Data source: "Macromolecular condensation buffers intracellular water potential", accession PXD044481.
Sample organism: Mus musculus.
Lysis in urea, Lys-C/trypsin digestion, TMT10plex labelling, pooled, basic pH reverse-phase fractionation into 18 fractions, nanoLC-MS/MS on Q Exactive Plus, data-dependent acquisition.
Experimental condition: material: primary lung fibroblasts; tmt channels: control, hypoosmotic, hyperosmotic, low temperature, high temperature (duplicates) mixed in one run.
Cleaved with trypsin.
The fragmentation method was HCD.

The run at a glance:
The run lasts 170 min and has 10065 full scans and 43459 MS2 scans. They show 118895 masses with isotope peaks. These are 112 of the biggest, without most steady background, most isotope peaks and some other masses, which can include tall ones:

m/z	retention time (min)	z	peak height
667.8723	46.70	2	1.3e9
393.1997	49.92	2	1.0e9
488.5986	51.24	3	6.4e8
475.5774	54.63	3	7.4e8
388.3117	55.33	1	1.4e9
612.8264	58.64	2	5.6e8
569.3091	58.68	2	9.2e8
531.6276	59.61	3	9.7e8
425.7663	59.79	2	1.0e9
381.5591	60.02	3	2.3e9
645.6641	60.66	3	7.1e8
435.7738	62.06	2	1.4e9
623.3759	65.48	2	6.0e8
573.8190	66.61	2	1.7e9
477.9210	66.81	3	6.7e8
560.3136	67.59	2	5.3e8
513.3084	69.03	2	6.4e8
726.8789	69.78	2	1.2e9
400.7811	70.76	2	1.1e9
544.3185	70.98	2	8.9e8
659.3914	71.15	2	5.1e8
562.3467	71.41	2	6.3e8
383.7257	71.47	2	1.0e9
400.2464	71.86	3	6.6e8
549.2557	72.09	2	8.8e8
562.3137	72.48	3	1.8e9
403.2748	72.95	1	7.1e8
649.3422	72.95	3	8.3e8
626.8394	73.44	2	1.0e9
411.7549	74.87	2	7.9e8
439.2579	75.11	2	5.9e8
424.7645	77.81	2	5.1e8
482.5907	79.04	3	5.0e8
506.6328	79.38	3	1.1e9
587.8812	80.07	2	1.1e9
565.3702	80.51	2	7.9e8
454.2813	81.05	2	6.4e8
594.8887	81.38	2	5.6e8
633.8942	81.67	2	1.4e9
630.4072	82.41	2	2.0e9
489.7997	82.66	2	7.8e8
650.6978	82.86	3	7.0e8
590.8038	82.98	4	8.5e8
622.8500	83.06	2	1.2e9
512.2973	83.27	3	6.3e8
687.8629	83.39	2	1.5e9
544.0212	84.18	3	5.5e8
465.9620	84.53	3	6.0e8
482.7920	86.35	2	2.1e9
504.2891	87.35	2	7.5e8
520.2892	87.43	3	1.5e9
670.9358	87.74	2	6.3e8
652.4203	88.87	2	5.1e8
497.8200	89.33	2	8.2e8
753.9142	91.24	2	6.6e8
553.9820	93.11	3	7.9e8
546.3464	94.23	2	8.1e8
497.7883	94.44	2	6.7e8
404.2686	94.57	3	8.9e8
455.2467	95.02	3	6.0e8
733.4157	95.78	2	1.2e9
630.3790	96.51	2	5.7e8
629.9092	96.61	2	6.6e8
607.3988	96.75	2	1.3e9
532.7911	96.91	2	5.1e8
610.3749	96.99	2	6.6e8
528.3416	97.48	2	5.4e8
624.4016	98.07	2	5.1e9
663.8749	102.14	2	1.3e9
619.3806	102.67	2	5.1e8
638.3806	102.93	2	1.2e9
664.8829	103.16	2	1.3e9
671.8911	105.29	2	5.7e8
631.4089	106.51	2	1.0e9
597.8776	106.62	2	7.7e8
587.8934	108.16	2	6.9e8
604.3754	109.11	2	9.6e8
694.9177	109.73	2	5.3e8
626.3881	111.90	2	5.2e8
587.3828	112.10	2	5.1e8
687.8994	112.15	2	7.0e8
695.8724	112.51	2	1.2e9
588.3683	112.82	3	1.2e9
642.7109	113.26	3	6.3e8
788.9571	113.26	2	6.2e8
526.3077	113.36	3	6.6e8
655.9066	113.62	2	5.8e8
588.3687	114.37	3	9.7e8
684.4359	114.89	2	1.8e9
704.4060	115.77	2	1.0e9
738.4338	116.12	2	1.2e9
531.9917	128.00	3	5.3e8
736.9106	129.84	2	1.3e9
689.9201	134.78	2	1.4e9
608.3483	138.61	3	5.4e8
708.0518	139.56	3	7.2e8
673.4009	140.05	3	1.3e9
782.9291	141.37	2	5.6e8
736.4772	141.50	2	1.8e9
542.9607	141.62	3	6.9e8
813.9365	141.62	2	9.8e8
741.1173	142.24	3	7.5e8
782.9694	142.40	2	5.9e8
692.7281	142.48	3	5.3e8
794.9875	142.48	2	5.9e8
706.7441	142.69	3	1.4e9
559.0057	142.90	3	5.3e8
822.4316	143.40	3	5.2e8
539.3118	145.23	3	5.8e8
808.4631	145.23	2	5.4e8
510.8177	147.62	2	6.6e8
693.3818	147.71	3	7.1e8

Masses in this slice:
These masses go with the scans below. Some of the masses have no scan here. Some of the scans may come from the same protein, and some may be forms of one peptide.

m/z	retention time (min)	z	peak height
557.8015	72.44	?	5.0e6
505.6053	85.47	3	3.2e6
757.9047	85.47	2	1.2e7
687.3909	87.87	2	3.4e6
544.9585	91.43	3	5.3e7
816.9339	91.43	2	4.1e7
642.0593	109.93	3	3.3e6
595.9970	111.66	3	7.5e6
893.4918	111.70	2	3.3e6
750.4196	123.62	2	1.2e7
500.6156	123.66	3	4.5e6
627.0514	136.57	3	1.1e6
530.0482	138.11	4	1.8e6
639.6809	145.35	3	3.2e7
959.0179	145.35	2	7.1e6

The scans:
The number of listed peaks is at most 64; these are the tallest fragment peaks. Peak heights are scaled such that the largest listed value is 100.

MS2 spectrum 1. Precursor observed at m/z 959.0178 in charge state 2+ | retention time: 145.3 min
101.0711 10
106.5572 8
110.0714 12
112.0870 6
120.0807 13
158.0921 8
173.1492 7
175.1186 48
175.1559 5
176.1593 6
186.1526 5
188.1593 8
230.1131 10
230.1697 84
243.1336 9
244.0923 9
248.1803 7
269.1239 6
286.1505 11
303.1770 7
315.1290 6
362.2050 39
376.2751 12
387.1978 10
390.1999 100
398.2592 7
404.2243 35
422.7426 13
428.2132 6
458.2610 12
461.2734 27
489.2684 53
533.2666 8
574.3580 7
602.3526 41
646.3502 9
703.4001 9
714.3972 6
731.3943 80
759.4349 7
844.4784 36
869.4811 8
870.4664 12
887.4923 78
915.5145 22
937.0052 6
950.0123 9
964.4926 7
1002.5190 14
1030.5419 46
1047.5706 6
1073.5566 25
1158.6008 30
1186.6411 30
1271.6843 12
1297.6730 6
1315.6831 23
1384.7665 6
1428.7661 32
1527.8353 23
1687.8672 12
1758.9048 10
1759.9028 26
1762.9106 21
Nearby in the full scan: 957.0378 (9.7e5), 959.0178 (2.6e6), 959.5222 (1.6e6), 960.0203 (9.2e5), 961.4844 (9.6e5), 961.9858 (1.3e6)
Likeliest peptide: [TMT6plex]-C[Carbamidomethyl]VLELADQILETQR (firm, 99%)
From: Intercellular adhesion molecule 1 (Icam1, P13597)
Fragment ions: 101.0711 immonium Q, 112.0870 immonium R-NH3, 158.0921 y1-NH3, 175.1186 y1, 230.1131 int TQ, 230.1697 tag ion, 243.1336 int LE, 244.0923 int DQ, 286.1505 y2-NH3, 303.1770 y2, 315.1290 int ADQ, 362.2050 a1, 387.1978 y3-NH3, 390.1999 b1, 404.2243 y3, 428.2132 int LADQ, 461.2734 a2, 489.2684 b2, 533.2666 y4, 574.3580 a3, 602.3526 b3, 646.3502 y5, 703.4001 a4, 731.3943 b4, 759.4349 y6, 844.4784 b5, 869.4811 y7-H2O, 870.4664 y7-NH3, 887.4923 y7, 915.5145 b6, 950.0123 p-H2O++, 1002.5190 y8, 1030.5419 b7, 1073.5566 y9, 1158.6008 b8, 1186.6411 y10, 1271.6843 b9, 1297.6730 y11-H2O, 1315.6831 y11, 1384.7665 b10, 1428.7661 y12, 1527.8353 y13

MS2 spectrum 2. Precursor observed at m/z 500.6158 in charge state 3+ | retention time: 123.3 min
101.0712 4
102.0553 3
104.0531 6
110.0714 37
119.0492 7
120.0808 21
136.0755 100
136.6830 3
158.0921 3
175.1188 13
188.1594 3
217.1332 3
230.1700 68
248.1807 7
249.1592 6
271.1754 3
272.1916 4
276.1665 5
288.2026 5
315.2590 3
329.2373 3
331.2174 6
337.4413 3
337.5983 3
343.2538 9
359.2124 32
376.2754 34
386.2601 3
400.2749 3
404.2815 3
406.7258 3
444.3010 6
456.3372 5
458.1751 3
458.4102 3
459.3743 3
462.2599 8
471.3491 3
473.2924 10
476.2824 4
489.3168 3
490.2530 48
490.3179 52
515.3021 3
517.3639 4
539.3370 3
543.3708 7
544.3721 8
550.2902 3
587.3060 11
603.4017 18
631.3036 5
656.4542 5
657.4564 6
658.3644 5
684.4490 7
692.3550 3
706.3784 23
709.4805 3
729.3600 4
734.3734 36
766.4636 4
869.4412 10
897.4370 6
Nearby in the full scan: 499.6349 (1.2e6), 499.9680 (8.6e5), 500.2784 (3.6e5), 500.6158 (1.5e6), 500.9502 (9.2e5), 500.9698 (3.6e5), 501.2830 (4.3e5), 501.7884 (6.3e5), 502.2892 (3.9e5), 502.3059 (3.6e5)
Likeliest peptide: [TMT6plex]-EMPFYINK[TMT6plex] (firm, 99%)
From: R86 (Serpinb9b, Q9DAV6)
Fragment ions: 102.0553 immonium E, 104.0531 immonium M, 120.0808 immonium F, 136.0755 immonium Y, 230.1700 tag ion, 331.2174 a1, 359.2124 b1, 376.2754 y1, 462.2599 a2, 473.2924 y2-NH3, 490.2530 b2, 490.3179 y2, 587.3060 b3, 603.4017 y3, 706.3784 a4, 734.3734 b4, 766.4636 y4, 869.4412 a5, 897.4370 b5

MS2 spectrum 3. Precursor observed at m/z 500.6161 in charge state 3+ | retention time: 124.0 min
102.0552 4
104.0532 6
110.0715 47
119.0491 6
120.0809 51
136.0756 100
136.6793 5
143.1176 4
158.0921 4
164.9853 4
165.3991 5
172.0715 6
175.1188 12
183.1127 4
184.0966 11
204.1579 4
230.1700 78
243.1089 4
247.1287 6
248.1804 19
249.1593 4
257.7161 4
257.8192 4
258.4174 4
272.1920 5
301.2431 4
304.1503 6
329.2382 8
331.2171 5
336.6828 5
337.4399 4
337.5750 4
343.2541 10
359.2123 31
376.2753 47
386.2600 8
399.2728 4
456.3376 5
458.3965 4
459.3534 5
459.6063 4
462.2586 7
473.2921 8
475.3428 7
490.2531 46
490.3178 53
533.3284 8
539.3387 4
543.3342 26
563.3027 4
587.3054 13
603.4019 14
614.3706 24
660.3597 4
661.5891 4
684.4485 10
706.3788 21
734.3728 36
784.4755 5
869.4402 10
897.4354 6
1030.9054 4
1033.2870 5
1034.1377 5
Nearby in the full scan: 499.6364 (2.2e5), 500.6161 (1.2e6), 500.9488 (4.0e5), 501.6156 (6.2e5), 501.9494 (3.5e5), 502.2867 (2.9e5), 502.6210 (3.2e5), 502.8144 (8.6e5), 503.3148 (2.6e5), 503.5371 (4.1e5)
The same precursor as scan 2. Recurring here: scan 2's b1, b2, b3, b4, b5, y1, y2 and y3.
Likeliest peptide: [TMT6plex]-EMPFYINK[TMT6plex] (firm, 99%)
From: R86 (Serpinb9b, Q9DAV6)
Fragment ions: 102.0552 immonium E, 104.0532 immonium M, 120.0809 immonium F, 136.0756 immonium Y, 230.1700 tag ion, 331.2171 a1, 359.2123 b1, 376.2753 y1, 462.2586 a2, 473.2921 y2-NH3, 490.2531 b2, 490.3178 y2, 587.3054 b3, 603.4019 y3, 706.3788 a4, 734.3728 b4, 869.4402 a5, 897.4354 b5

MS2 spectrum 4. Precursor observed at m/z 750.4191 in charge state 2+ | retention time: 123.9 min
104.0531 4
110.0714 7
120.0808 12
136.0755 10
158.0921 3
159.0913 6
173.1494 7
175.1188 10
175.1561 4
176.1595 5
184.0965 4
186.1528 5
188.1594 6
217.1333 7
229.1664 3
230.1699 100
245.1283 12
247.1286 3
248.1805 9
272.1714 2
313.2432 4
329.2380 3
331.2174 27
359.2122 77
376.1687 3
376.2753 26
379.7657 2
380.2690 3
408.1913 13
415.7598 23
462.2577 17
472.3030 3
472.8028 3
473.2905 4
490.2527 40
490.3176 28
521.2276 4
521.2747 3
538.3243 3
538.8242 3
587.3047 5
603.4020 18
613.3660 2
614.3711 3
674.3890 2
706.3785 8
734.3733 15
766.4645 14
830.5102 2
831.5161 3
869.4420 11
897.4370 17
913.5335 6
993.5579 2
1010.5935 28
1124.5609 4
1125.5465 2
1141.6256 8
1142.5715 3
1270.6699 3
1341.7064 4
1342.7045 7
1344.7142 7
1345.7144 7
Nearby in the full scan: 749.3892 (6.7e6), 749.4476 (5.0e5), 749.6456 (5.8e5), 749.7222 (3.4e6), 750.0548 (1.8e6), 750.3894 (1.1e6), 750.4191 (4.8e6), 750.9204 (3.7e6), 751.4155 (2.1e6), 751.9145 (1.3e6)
The same neutral mass as scan 2, in a different charge state. Recurring here: that scan's b2, b3, b4, b5, y1, y2, y3 and y4.
Likeliest peptide: [TMT6plex]-EMPFYINK[TMT6plex] (firm, 99%)
From: R86 (Serpinb9b, Q9DAV6)
Fragment ions: 104.0531 immonium M, 120.0808 immonium F, 136.0755 immonium Y, 217.1333 int PF-CO, 230.1699 tag ion, 245.1283 int PF, 331.2174 a1, 359.2122 b1, 376.1687 int MPF, 376.2753 y1, 408.1913 int PFY, 462.2577 a2, 473.2905 y2-NH3, 490.2527 b2, 490.3176 y2, 521.2747 int PFYI, 587.3047 b3, 603.4020 y3, 706.3785 a4, 734.3733 b4, 766.4645 y4, 869.4420 a5, 897.4370 b5, 913.5335 y5, 993.5579 y6-NH3, 1010.5935 y6, 1124.5609 b7, 1141.6256 y7

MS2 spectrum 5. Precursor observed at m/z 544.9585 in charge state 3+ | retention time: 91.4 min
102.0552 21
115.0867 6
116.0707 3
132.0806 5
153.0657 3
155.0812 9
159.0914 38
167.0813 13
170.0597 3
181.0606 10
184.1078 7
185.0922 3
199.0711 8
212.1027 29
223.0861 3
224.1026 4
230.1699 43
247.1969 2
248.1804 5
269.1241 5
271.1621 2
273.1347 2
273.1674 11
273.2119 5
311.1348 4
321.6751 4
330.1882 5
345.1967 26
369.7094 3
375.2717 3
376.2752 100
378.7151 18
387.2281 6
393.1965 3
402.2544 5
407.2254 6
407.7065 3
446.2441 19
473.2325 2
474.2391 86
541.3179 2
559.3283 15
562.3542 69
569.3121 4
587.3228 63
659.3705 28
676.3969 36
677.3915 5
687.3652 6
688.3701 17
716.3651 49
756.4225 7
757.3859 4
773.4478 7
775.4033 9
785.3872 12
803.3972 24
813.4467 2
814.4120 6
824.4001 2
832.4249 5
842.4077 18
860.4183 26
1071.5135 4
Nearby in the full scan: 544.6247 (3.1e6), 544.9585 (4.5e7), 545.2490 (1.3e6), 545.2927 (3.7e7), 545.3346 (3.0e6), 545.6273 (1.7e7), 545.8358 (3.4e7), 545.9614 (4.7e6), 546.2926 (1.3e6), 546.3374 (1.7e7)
Likeliest peptide: [TMT6plex]-DELESGPNWK[TMT6plex] (firm, 99%)
From: Intercellular adhesion molecule 1 (Icam1, P13597)
Fragment ions: 102.0552 immonium E, 155.0812 int GP, 159.0914 immonium W, 184.1078 int PN-CO, 212.1027 int PN, 230.1699 tag ion, 269.1241 int GPN, 273.1674 y2-NH3++, 330.1882 y3-NH3++, 345.1967 b1, 376.2752 y1, 378.7151 y4-NH3++, 387.2281 y4++, 407.2254 y5-NH3++, 446.2441 a2, 474.2391 b2, 559.3283 a3, 562.3542 y2, 569.3121 b3-H2O, 587.3228 b3, 659.3705 y3-NH3, 676.3969 y3, 688.3701 a4, 716.3651 b4, 756.4225 y4-NH3, 773.4478 y4, 775.4033 a5, 785.3872 b5-H2O, 803.3972 b5, 813.4467 y5-NH3, 832.4249 a6, 842.4077 b6-H2O, 860.4183 b6, 1071.5135 b8

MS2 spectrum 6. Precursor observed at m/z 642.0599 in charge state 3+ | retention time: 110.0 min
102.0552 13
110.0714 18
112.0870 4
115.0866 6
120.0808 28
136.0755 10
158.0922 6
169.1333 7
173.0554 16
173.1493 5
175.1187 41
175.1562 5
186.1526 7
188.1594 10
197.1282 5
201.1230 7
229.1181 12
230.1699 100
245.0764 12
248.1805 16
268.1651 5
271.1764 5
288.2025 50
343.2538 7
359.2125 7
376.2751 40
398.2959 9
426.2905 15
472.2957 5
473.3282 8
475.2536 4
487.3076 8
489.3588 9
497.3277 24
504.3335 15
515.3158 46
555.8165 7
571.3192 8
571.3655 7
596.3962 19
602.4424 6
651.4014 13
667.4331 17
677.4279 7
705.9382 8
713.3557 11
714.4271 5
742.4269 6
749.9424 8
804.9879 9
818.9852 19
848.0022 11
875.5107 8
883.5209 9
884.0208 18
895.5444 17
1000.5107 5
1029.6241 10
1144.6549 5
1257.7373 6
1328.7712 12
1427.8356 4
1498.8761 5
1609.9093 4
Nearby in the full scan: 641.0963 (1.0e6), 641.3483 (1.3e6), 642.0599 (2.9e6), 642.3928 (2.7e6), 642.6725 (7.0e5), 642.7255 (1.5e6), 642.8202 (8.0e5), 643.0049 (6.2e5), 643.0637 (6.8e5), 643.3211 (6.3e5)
Likeliest peptide: [TMT6plex]-PVAVALDTK[TMT6plex]GPEIR (firm, 99%)
From: Pyruvate kinase PKM (Pkm, P52480)
Fragment ions: 102.0552 immonium E, 112.0870 immonium R-NH3, 158.0922 y1-NH3, 175.1187 y1, 201.1230 int LD-CO, 229.1181 int LD, 230.1699 tag ion, 271.1764 y2-NH3, 288.2025 y2, 398.2959 a2, 426.2905 b2, 497.3277 b3, 515.3158 y7++, 571.3192 y5, 596.3962 b4, 667.4331 b5, 677.4279 b9++, 705.9382 b10++, 714.4271 y11++, 749.9424 y12++, 818.9852 b12++, 895.5444 b7, 1029.6241 y7, 1144.6549 y8, 1257.7373 y9, 1328.7712 y10, 1427.8356 y11, 1498.8761 y12

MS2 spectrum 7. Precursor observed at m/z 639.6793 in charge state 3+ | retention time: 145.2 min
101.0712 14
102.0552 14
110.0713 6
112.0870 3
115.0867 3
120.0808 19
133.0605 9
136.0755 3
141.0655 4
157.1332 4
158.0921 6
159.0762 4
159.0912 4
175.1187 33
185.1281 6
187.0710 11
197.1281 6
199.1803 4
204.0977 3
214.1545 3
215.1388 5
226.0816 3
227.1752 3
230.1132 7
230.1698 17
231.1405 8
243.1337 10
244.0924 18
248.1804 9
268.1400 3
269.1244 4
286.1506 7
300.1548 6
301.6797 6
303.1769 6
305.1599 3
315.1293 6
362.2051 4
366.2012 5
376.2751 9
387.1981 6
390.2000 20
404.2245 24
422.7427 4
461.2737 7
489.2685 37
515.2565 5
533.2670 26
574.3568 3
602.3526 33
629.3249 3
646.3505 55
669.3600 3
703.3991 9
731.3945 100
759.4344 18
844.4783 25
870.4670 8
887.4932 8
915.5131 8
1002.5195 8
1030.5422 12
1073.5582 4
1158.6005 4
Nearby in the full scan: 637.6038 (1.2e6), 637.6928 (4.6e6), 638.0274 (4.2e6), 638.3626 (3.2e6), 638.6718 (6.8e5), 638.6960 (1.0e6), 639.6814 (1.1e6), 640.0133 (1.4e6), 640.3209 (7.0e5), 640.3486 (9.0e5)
Same neutral mass as scan 1, at another charge and at about the same time. The peaks in common include that scan's y2, y3, y4, y5, y6, y7, y8 and y9.
Likeliest peptide: [TMT6plex]-C[Carbamidomethyl]VLELADQILETQR (firm, 99%)
From: Intercellular adhesion molecule 1 (Icam1, P13597)
Fragment ions: 101.0712 immonium Q, 102.0552 immonium E, 112.0870 immonium R-NH3, 157.1332 int LA-CO, 158.0921 y1-NH3, 159.0762 int AD-CO, 175.1187 y1, 185.1281 int LA, 187.0710 int AD, 199.1803 int IL-CO, 215.1388 int LE-CO, 227.1752 int IL, 230.1132 int TQ, 230.1698 tag ion, 243.1337 int LE, 244.0924 int DQ, 286.1506 y2-NH3, 300.1548 int LAD, 303.1769 y2, 315.1293 int ADQ, 362.2051 a1, 387.1981 y3-NH3, 390.2000 b1, 404.2245 y3, 461.2737 a2, 489.2685 b2, 515.2565 y4-H2O, 533.2670 y4, 574.3568 a3, 602.3526 b3, 629.3249 y5-NH3, 646.3505 y5, 703.3991 a4, 731.3945 b4, 759.4344 y6, 844.4783 b5, 870.4670 y7-NH3, 887.4932 y7, 915.5131 b6, 1002.5195 y8, 1030.5422 b7, 1073.5582 y9, 1158.6005 b8

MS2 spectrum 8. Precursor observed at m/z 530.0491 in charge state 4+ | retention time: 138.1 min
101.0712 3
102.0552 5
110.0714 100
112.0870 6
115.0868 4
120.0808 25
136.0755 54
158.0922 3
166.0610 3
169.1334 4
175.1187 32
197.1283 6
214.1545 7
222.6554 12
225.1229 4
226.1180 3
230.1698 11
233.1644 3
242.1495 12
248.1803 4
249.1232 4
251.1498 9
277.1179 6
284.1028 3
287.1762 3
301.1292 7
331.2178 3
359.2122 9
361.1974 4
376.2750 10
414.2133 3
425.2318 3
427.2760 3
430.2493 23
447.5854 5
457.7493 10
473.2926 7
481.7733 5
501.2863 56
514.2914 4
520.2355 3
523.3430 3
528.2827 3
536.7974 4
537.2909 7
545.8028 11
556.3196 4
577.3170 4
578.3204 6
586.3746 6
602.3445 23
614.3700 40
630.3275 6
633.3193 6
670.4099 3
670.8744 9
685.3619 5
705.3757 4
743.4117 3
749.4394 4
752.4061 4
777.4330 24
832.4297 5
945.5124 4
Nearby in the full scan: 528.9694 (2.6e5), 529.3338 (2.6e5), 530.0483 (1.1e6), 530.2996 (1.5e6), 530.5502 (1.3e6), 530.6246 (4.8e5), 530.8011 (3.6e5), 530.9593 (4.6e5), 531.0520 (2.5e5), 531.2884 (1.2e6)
Likeliest peptide: [TMT6plex]-EAAIYHLQLFEELRR (firm, 99%)
From: Pyruvate kinase PKM (Pkm, P52480)
Fragment ions: 101.0712 immonium Q, 102.0552 immonium E, 110.0714 immonium H, 112.0870 immonium R-NH3, 120.0808 immonium F, 136.0755 immonium Y, 158.0922 y1-NH3, 175.1187 y1, 214.1545 int LQ-CO, 222.6554 y3++, 230.1698 tag ion, 242.1495 int LQ, 249.1232 int FE-CO, 251.1498 int HL, 277.1179 int FE, 287.1762 y4++, 301.1292 int YH, 331.2178 y2, 359.2122 b1, 414.2133 int IYH, 425.2318 y6++, 427.2760 y3-NH3, 430.2493 b2, 447.5854 y10+++, 457.7493 b6++, 473.2926 a3, 481.7733 y7++, 501.2863 b3, 514.2914 b7++, 536.7974 y8-H2O++, 537.2909 y8-NH3++, 545.8028 y8++, 556.3196 y4-NH3, 578.3204 b8++, 586.3746 a4, 602.3445 y9++, 614.3700 b4, 670.8744 y10++, 685.3619 y5-NH3, 749.4394 a5, 752.4061 y11++, 777.4330 b5, 832.4297 y6-NH3, 945.5124 y7-NH3

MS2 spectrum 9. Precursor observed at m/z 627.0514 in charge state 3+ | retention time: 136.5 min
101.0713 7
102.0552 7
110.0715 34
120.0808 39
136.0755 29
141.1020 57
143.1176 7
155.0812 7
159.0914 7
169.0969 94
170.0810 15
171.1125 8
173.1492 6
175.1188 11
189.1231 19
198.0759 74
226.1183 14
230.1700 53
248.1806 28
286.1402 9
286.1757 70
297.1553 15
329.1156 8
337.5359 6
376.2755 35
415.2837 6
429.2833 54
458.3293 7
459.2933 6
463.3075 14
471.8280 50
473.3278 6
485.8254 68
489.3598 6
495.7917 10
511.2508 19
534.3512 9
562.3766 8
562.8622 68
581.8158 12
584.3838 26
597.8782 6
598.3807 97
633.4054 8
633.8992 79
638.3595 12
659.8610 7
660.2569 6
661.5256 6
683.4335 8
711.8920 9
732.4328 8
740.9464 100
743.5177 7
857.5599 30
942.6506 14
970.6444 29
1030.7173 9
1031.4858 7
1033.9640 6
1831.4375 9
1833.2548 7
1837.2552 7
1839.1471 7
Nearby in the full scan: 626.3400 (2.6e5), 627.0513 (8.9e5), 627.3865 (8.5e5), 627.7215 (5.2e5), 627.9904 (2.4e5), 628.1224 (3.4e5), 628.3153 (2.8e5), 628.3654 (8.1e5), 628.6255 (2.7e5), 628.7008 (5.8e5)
Likeliest peptide: [TMT6plex]-K[TMT6plex]GVNLPGAAVDLPAV (firm, 99%)
From: Pyruvate kinase PKM (Pkm, P52480)
Fragment ions: 141.1020 int PA-CO, 155.0812 int PG, 169.0969 int PA, 171.1125 y2-H2O, 189.1231 y2, 226.1183 int PGA, 230.1700 tag ion, 286.1402 int AVD, 286.1757 y3, 297.1553 int PGAA, 429.2833 b4++, 485.8254 b5++, 511.2508 int PGAAVD, 534.3512 b6++, 562.8622 b7++, 598.3807 b8++, 633.8992 b9++, 683.4335 b10++, 732.4328 b11-NH3++, 740.9464 b11++, 743.5177 b3, 857.5599 b4, 942.6506 a5, 970.6444 b5

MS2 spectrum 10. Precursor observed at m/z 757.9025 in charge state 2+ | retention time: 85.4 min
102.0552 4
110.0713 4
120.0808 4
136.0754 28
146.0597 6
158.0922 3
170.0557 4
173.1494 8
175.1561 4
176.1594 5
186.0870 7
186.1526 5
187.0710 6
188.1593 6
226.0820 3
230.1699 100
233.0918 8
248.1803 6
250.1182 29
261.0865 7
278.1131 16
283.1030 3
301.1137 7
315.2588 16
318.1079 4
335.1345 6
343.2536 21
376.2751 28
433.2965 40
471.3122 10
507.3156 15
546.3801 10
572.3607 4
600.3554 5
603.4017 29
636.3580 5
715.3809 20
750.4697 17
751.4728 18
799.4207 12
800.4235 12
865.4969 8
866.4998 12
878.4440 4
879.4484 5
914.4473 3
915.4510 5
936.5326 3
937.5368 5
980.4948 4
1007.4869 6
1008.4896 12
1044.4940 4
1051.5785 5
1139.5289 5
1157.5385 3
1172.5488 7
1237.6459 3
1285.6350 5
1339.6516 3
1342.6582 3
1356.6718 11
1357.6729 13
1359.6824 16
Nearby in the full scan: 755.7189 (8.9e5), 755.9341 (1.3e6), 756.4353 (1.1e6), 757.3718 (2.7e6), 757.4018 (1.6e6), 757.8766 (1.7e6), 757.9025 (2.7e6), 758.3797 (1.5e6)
Likeliest peptide: [TMT6plex]-LQEDYEMK[TMT6plex] picked at isotope +1 (firm, 99%)
From: R86 (Serpinb9b, Q9DAV6)
Fragment ions: 102.0552 immonium E, 136.0754 immonium Y, 230.1699 tag ion, 315.2588 a1, 343.2536 b1, 376.2751 y1, 471.3122 b2, 507.3156 y2, 572.3607 a3, 600.3554 b3, 636.3580 y3, 715.3809 b4, 799.4207 y4, 800.4235 y4 iso1, 878.4440 b5, 879.4484 b5 iso1, 914.4473 y5, 915.4510 y5 iso1, 1007.4869 b6, 1008.4896 b6 iso1

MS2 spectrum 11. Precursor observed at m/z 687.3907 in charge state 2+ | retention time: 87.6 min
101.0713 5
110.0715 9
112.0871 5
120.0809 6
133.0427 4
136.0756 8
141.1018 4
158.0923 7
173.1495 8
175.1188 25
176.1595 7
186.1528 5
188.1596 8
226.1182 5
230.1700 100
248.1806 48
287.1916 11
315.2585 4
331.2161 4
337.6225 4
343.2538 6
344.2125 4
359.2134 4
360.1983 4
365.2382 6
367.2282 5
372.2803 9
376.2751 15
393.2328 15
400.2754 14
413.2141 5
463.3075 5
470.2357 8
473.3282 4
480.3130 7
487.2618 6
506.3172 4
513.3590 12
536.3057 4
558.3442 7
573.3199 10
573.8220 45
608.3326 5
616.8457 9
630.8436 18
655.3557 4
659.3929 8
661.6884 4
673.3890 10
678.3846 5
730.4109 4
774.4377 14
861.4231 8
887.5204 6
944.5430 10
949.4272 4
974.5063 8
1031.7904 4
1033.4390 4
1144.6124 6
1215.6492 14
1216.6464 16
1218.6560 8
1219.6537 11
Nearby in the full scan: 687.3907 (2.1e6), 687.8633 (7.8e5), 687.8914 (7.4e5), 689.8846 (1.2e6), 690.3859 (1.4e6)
Likeliest peptide: [TMT6plex]-GIIC[Carbamidomethyl]TIGPASR (firm, 99%)
From: Pyruvate kinase PKM (Pkm, P52480)
Fragment ions: 112.0871 immonium R-NH3, 133.0427 immonium C(cam), 158.0923 y1-NH3, 175.1188 y1, 226.1182 int GPA, 230.1700 tag ion, 287.1916 b1, 372.2803 a2, 400.2754 b2, 413.2141 y4-NH3, 470.2357 y5-NH3, 487.2618 y5, 513.3590 b3, 673.3890 b4, 678.3846 p-H2O++, 774.4377 b5, 861.4231 y8, 887.5204 b6, 944.5430 b7, 974.5063 y9

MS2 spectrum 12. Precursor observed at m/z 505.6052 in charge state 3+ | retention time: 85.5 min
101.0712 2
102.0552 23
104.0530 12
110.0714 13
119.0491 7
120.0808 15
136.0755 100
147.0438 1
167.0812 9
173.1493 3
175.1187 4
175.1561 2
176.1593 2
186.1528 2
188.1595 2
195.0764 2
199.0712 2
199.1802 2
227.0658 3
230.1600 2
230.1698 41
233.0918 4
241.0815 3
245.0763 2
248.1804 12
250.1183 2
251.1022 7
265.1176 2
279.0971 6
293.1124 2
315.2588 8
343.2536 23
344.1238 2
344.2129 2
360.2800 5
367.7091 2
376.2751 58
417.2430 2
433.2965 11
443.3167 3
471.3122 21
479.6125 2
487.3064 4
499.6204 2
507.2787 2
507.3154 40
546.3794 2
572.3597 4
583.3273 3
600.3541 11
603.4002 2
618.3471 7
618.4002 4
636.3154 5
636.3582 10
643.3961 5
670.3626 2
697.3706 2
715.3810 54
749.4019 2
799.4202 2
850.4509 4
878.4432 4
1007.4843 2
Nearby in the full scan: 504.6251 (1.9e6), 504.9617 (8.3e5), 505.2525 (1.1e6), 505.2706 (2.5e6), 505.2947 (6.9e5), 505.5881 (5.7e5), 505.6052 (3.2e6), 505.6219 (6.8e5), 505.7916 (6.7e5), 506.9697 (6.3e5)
Likeliest peptide: [TMT6plex]-LQEDYEMK[TMT6plex] picked at isotope +1 (firm, 99%)
From: R86 (Serpinb9b, Q9DAV6)
Fragment ions: 101.0712 immonium Q, 102.0552 immonium E, 104.0530 immonium M, 136.0755 immonium Y, 227.0658 int ED-H2O, 230.1698 tag ion, 245.0763 int ED, 251.1022 int DY-CO, 265.1176 int YE-CO, 279.0971 int DY, 293.1124 int YE, 315.2588 a1, 343.2536 b1, 376.2751 y1, 443.3167 a2, 471.3122 b2, 507.3154 y2, 572.3597 a3, 583.3273 b3-NH3, 600.3541 b3, 618.3471 y3-H2O, 636.3582 y3, 697.3706 b4-H2O, 715.3810 b4, 799.4202 y4, 850.4509 a5, 878.4432 b5, 1007.4843 b6

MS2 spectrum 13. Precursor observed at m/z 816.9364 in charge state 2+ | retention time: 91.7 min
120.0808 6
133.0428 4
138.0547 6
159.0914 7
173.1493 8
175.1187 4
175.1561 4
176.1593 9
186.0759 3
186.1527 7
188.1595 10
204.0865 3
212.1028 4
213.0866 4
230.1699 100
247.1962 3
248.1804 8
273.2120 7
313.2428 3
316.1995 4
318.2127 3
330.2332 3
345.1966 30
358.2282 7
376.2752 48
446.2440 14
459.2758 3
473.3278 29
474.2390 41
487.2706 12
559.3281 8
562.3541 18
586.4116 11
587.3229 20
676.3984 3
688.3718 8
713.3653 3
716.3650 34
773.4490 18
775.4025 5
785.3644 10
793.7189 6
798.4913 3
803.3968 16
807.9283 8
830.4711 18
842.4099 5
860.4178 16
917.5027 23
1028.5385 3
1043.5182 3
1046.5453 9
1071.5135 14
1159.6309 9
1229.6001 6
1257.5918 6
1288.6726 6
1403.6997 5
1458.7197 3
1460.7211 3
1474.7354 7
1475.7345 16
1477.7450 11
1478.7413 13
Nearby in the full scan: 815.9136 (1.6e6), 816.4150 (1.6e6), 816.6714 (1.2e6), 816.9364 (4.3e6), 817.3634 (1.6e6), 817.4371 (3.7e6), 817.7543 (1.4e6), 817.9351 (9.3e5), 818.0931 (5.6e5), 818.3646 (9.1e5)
Same neutral mass as scan 5, in a different charge state and at about the same time. Recurring here: that scan's b4, b5, b6, b8, y1, y2, y3 and y4.
Likeliest peptide: [TMT6plex]-DELESGPNWK[TMT6plex] (firm, 99%)
From: Intercellular adhesion molecule 1 (Icam1, P13597)
Fragment ions: 159.0914 immonium W, 212.1028 int PN, 230.1699 tag ion, 345.1966 b1, 376.2752 y1, 446.2440 a2, 474.2390 b2, 559.3281 a3, 562.3541 y2, 587.3229 b3, 676.3984 y3, 688.3718 a4, 716.3650 b4, 773.4490 y4, 775.4025 a5, 803.3968 b5, 807.9283 p-H2O++, 830.4711 y5, 842.4099 b6-H2O, 860.4178 b6, 917.5027 y6, 1028.5385 y7-H2O, 1043.5182 a8, 1046.5453 y7, 1071.5135 b8, 1159.6309 y8, 1229.6001 a9, 1257.5918 b9, 1288.6726 y9

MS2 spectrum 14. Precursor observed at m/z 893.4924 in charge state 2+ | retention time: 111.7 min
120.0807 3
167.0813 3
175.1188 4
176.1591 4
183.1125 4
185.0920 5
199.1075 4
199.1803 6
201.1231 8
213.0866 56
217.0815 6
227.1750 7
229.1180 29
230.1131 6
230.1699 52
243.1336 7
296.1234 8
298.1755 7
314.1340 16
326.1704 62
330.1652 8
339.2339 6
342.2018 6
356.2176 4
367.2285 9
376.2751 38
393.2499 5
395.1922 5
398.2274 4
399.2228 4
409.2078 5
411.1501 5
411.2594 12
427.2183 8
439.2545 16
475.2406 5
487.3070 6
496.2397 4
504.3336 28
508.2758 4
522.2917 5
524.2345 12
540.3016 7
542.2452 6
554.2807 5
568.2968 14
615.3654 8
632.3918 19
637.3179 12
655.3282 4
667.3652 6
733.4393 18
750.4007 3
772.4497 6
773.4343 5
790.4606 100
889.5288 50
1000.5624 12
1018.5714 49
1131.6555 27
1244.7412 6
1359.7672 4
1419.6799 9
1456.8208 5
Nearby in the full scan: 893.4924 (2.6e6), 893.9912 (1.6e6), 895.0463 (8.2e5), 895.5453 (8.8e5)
Likeliest peptide: LDTPDLLEVGTQQK[TMT6plex] (firm, 99%)
From: Intercellular adhesion molecule 1 (Icam1, P13597)
Fragment ions: 185.0920 int PD-CO, 199.1075 int TP, 199.1803 int LL-CO, 201.1231 a2, 213.0866 int PD, 217.0815 int DT, 227.1750 int LL, 229.1180 b2, 230.1131 int TQ, 230.1699 tag ion, 243.1336 int LE, 296.1234 int DTP-H2O, 314.1340 int DTP, 326.1704 int PDL, 330.1652 b3, 342.2018 int DLL, 356.2176 int LLE, 376.2751 y1, 399.2228 a4, 409.2078 b4-H2O, 427.2183 b4, 439.2545 int PDLL, 487.3070 y2-NH3, 504.3336 y2, 524.2345 b5-H2O, 542.2452 b5, 568.2968 int PDLLE, 615.3654 y3-NH3, 632.3918 y3, 637.3179 b6-H2O, 655.3282 b6, 667.3652 int PDLLEV, 733.4393 y4, 750.4007 b7-H2O, 772.4497 y5-H2O, 773.4343 y5-NH3, 790.4606 y5, 889.5288 y6, 1000.5624 y7-H2O, 1018.5714 y7, 1131.6555 y8, 1244.7412 y9, 1359.7672 y10, 1456.8208 y11

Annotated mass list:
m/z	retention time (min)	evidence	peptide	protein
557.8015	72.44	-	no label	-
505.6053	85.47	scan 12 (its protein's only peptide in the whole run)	[TMT6plex]-LQEDYEMK[TMT6plex] picked at isotope +1	Serpinb9b (rests on one peptide)
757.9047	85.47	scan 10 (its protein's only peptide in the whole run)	[TMT6plex]-LQEDYEMK[TMT6plex] picked at isotope +1	Serpinb9b (rests on one peptide)
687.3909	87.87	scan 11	[TMT6plex]-GIIC[Carbamidomethyl]TIGPASR	Pkm
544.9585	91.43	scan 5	[TMT6plex]-DELESGPNWK[TMT6plex]	Icam1
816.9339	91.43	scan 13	[TMT6plex]-DELESGPNWK[TMT6plex]	Icam1
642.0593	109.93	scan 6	[TMT6plex]-PVAVALDTK[TMT6plex]GPEIR	Pkm
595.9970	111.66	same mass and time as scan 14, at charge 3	LDTPDLLEVGTQQK[TMT6plex]	Icam1
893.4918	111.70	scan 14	LDTPDLLEVGTQQK[TMT6plex]	Icam1
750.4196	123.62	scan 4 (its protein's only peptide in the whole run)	[TMT6plex]-EMPFYINK[TMT6plex]	Serpinb9b (rests on one peptide)
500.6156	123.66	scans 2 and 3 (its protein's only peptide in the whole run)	[TMT6plex]-EMPFYINK[TMT6plex]	Serpinb9b (rests on one peptide)
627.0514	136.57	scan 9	[TMT6plex]-K[TMT6plex]GVNLPGAAVDLPAV	Pkm
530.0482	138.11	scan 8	[TMT6plex]-EAAIYHLQLFEELRR	Pkm
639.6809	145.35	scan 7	[TMT6plex]-C[Carbamidomethyl]VLELADQILETQR	Icam1
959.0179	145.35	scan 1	[TMT6plex]-C[Carbamidomethyl]VLELADQILETQR	Icam1

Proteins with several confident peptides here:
- Scans 1, 5, 7, 13 and 14: 3 peptides of Intercellular adhesion molecule 1 (Icam1, P13597). These scans cover residues 67-76, 223-236 and 292-305 of its 537 residues.
- Scans 2, 3, 4, 10 and 12: 2 peptides of R86 (Serpinb9b, Q9DAV6). These scans cover residues 182-189 and 274-281 of its 377 residues.
- Scans 6, 8, 9 and 11: 4 peptides of Pyruvate kinase PKM (Pkm, P52480). These scans cover residues 46-56, 107-120, 207-221 and 386-400 of its 531 residues.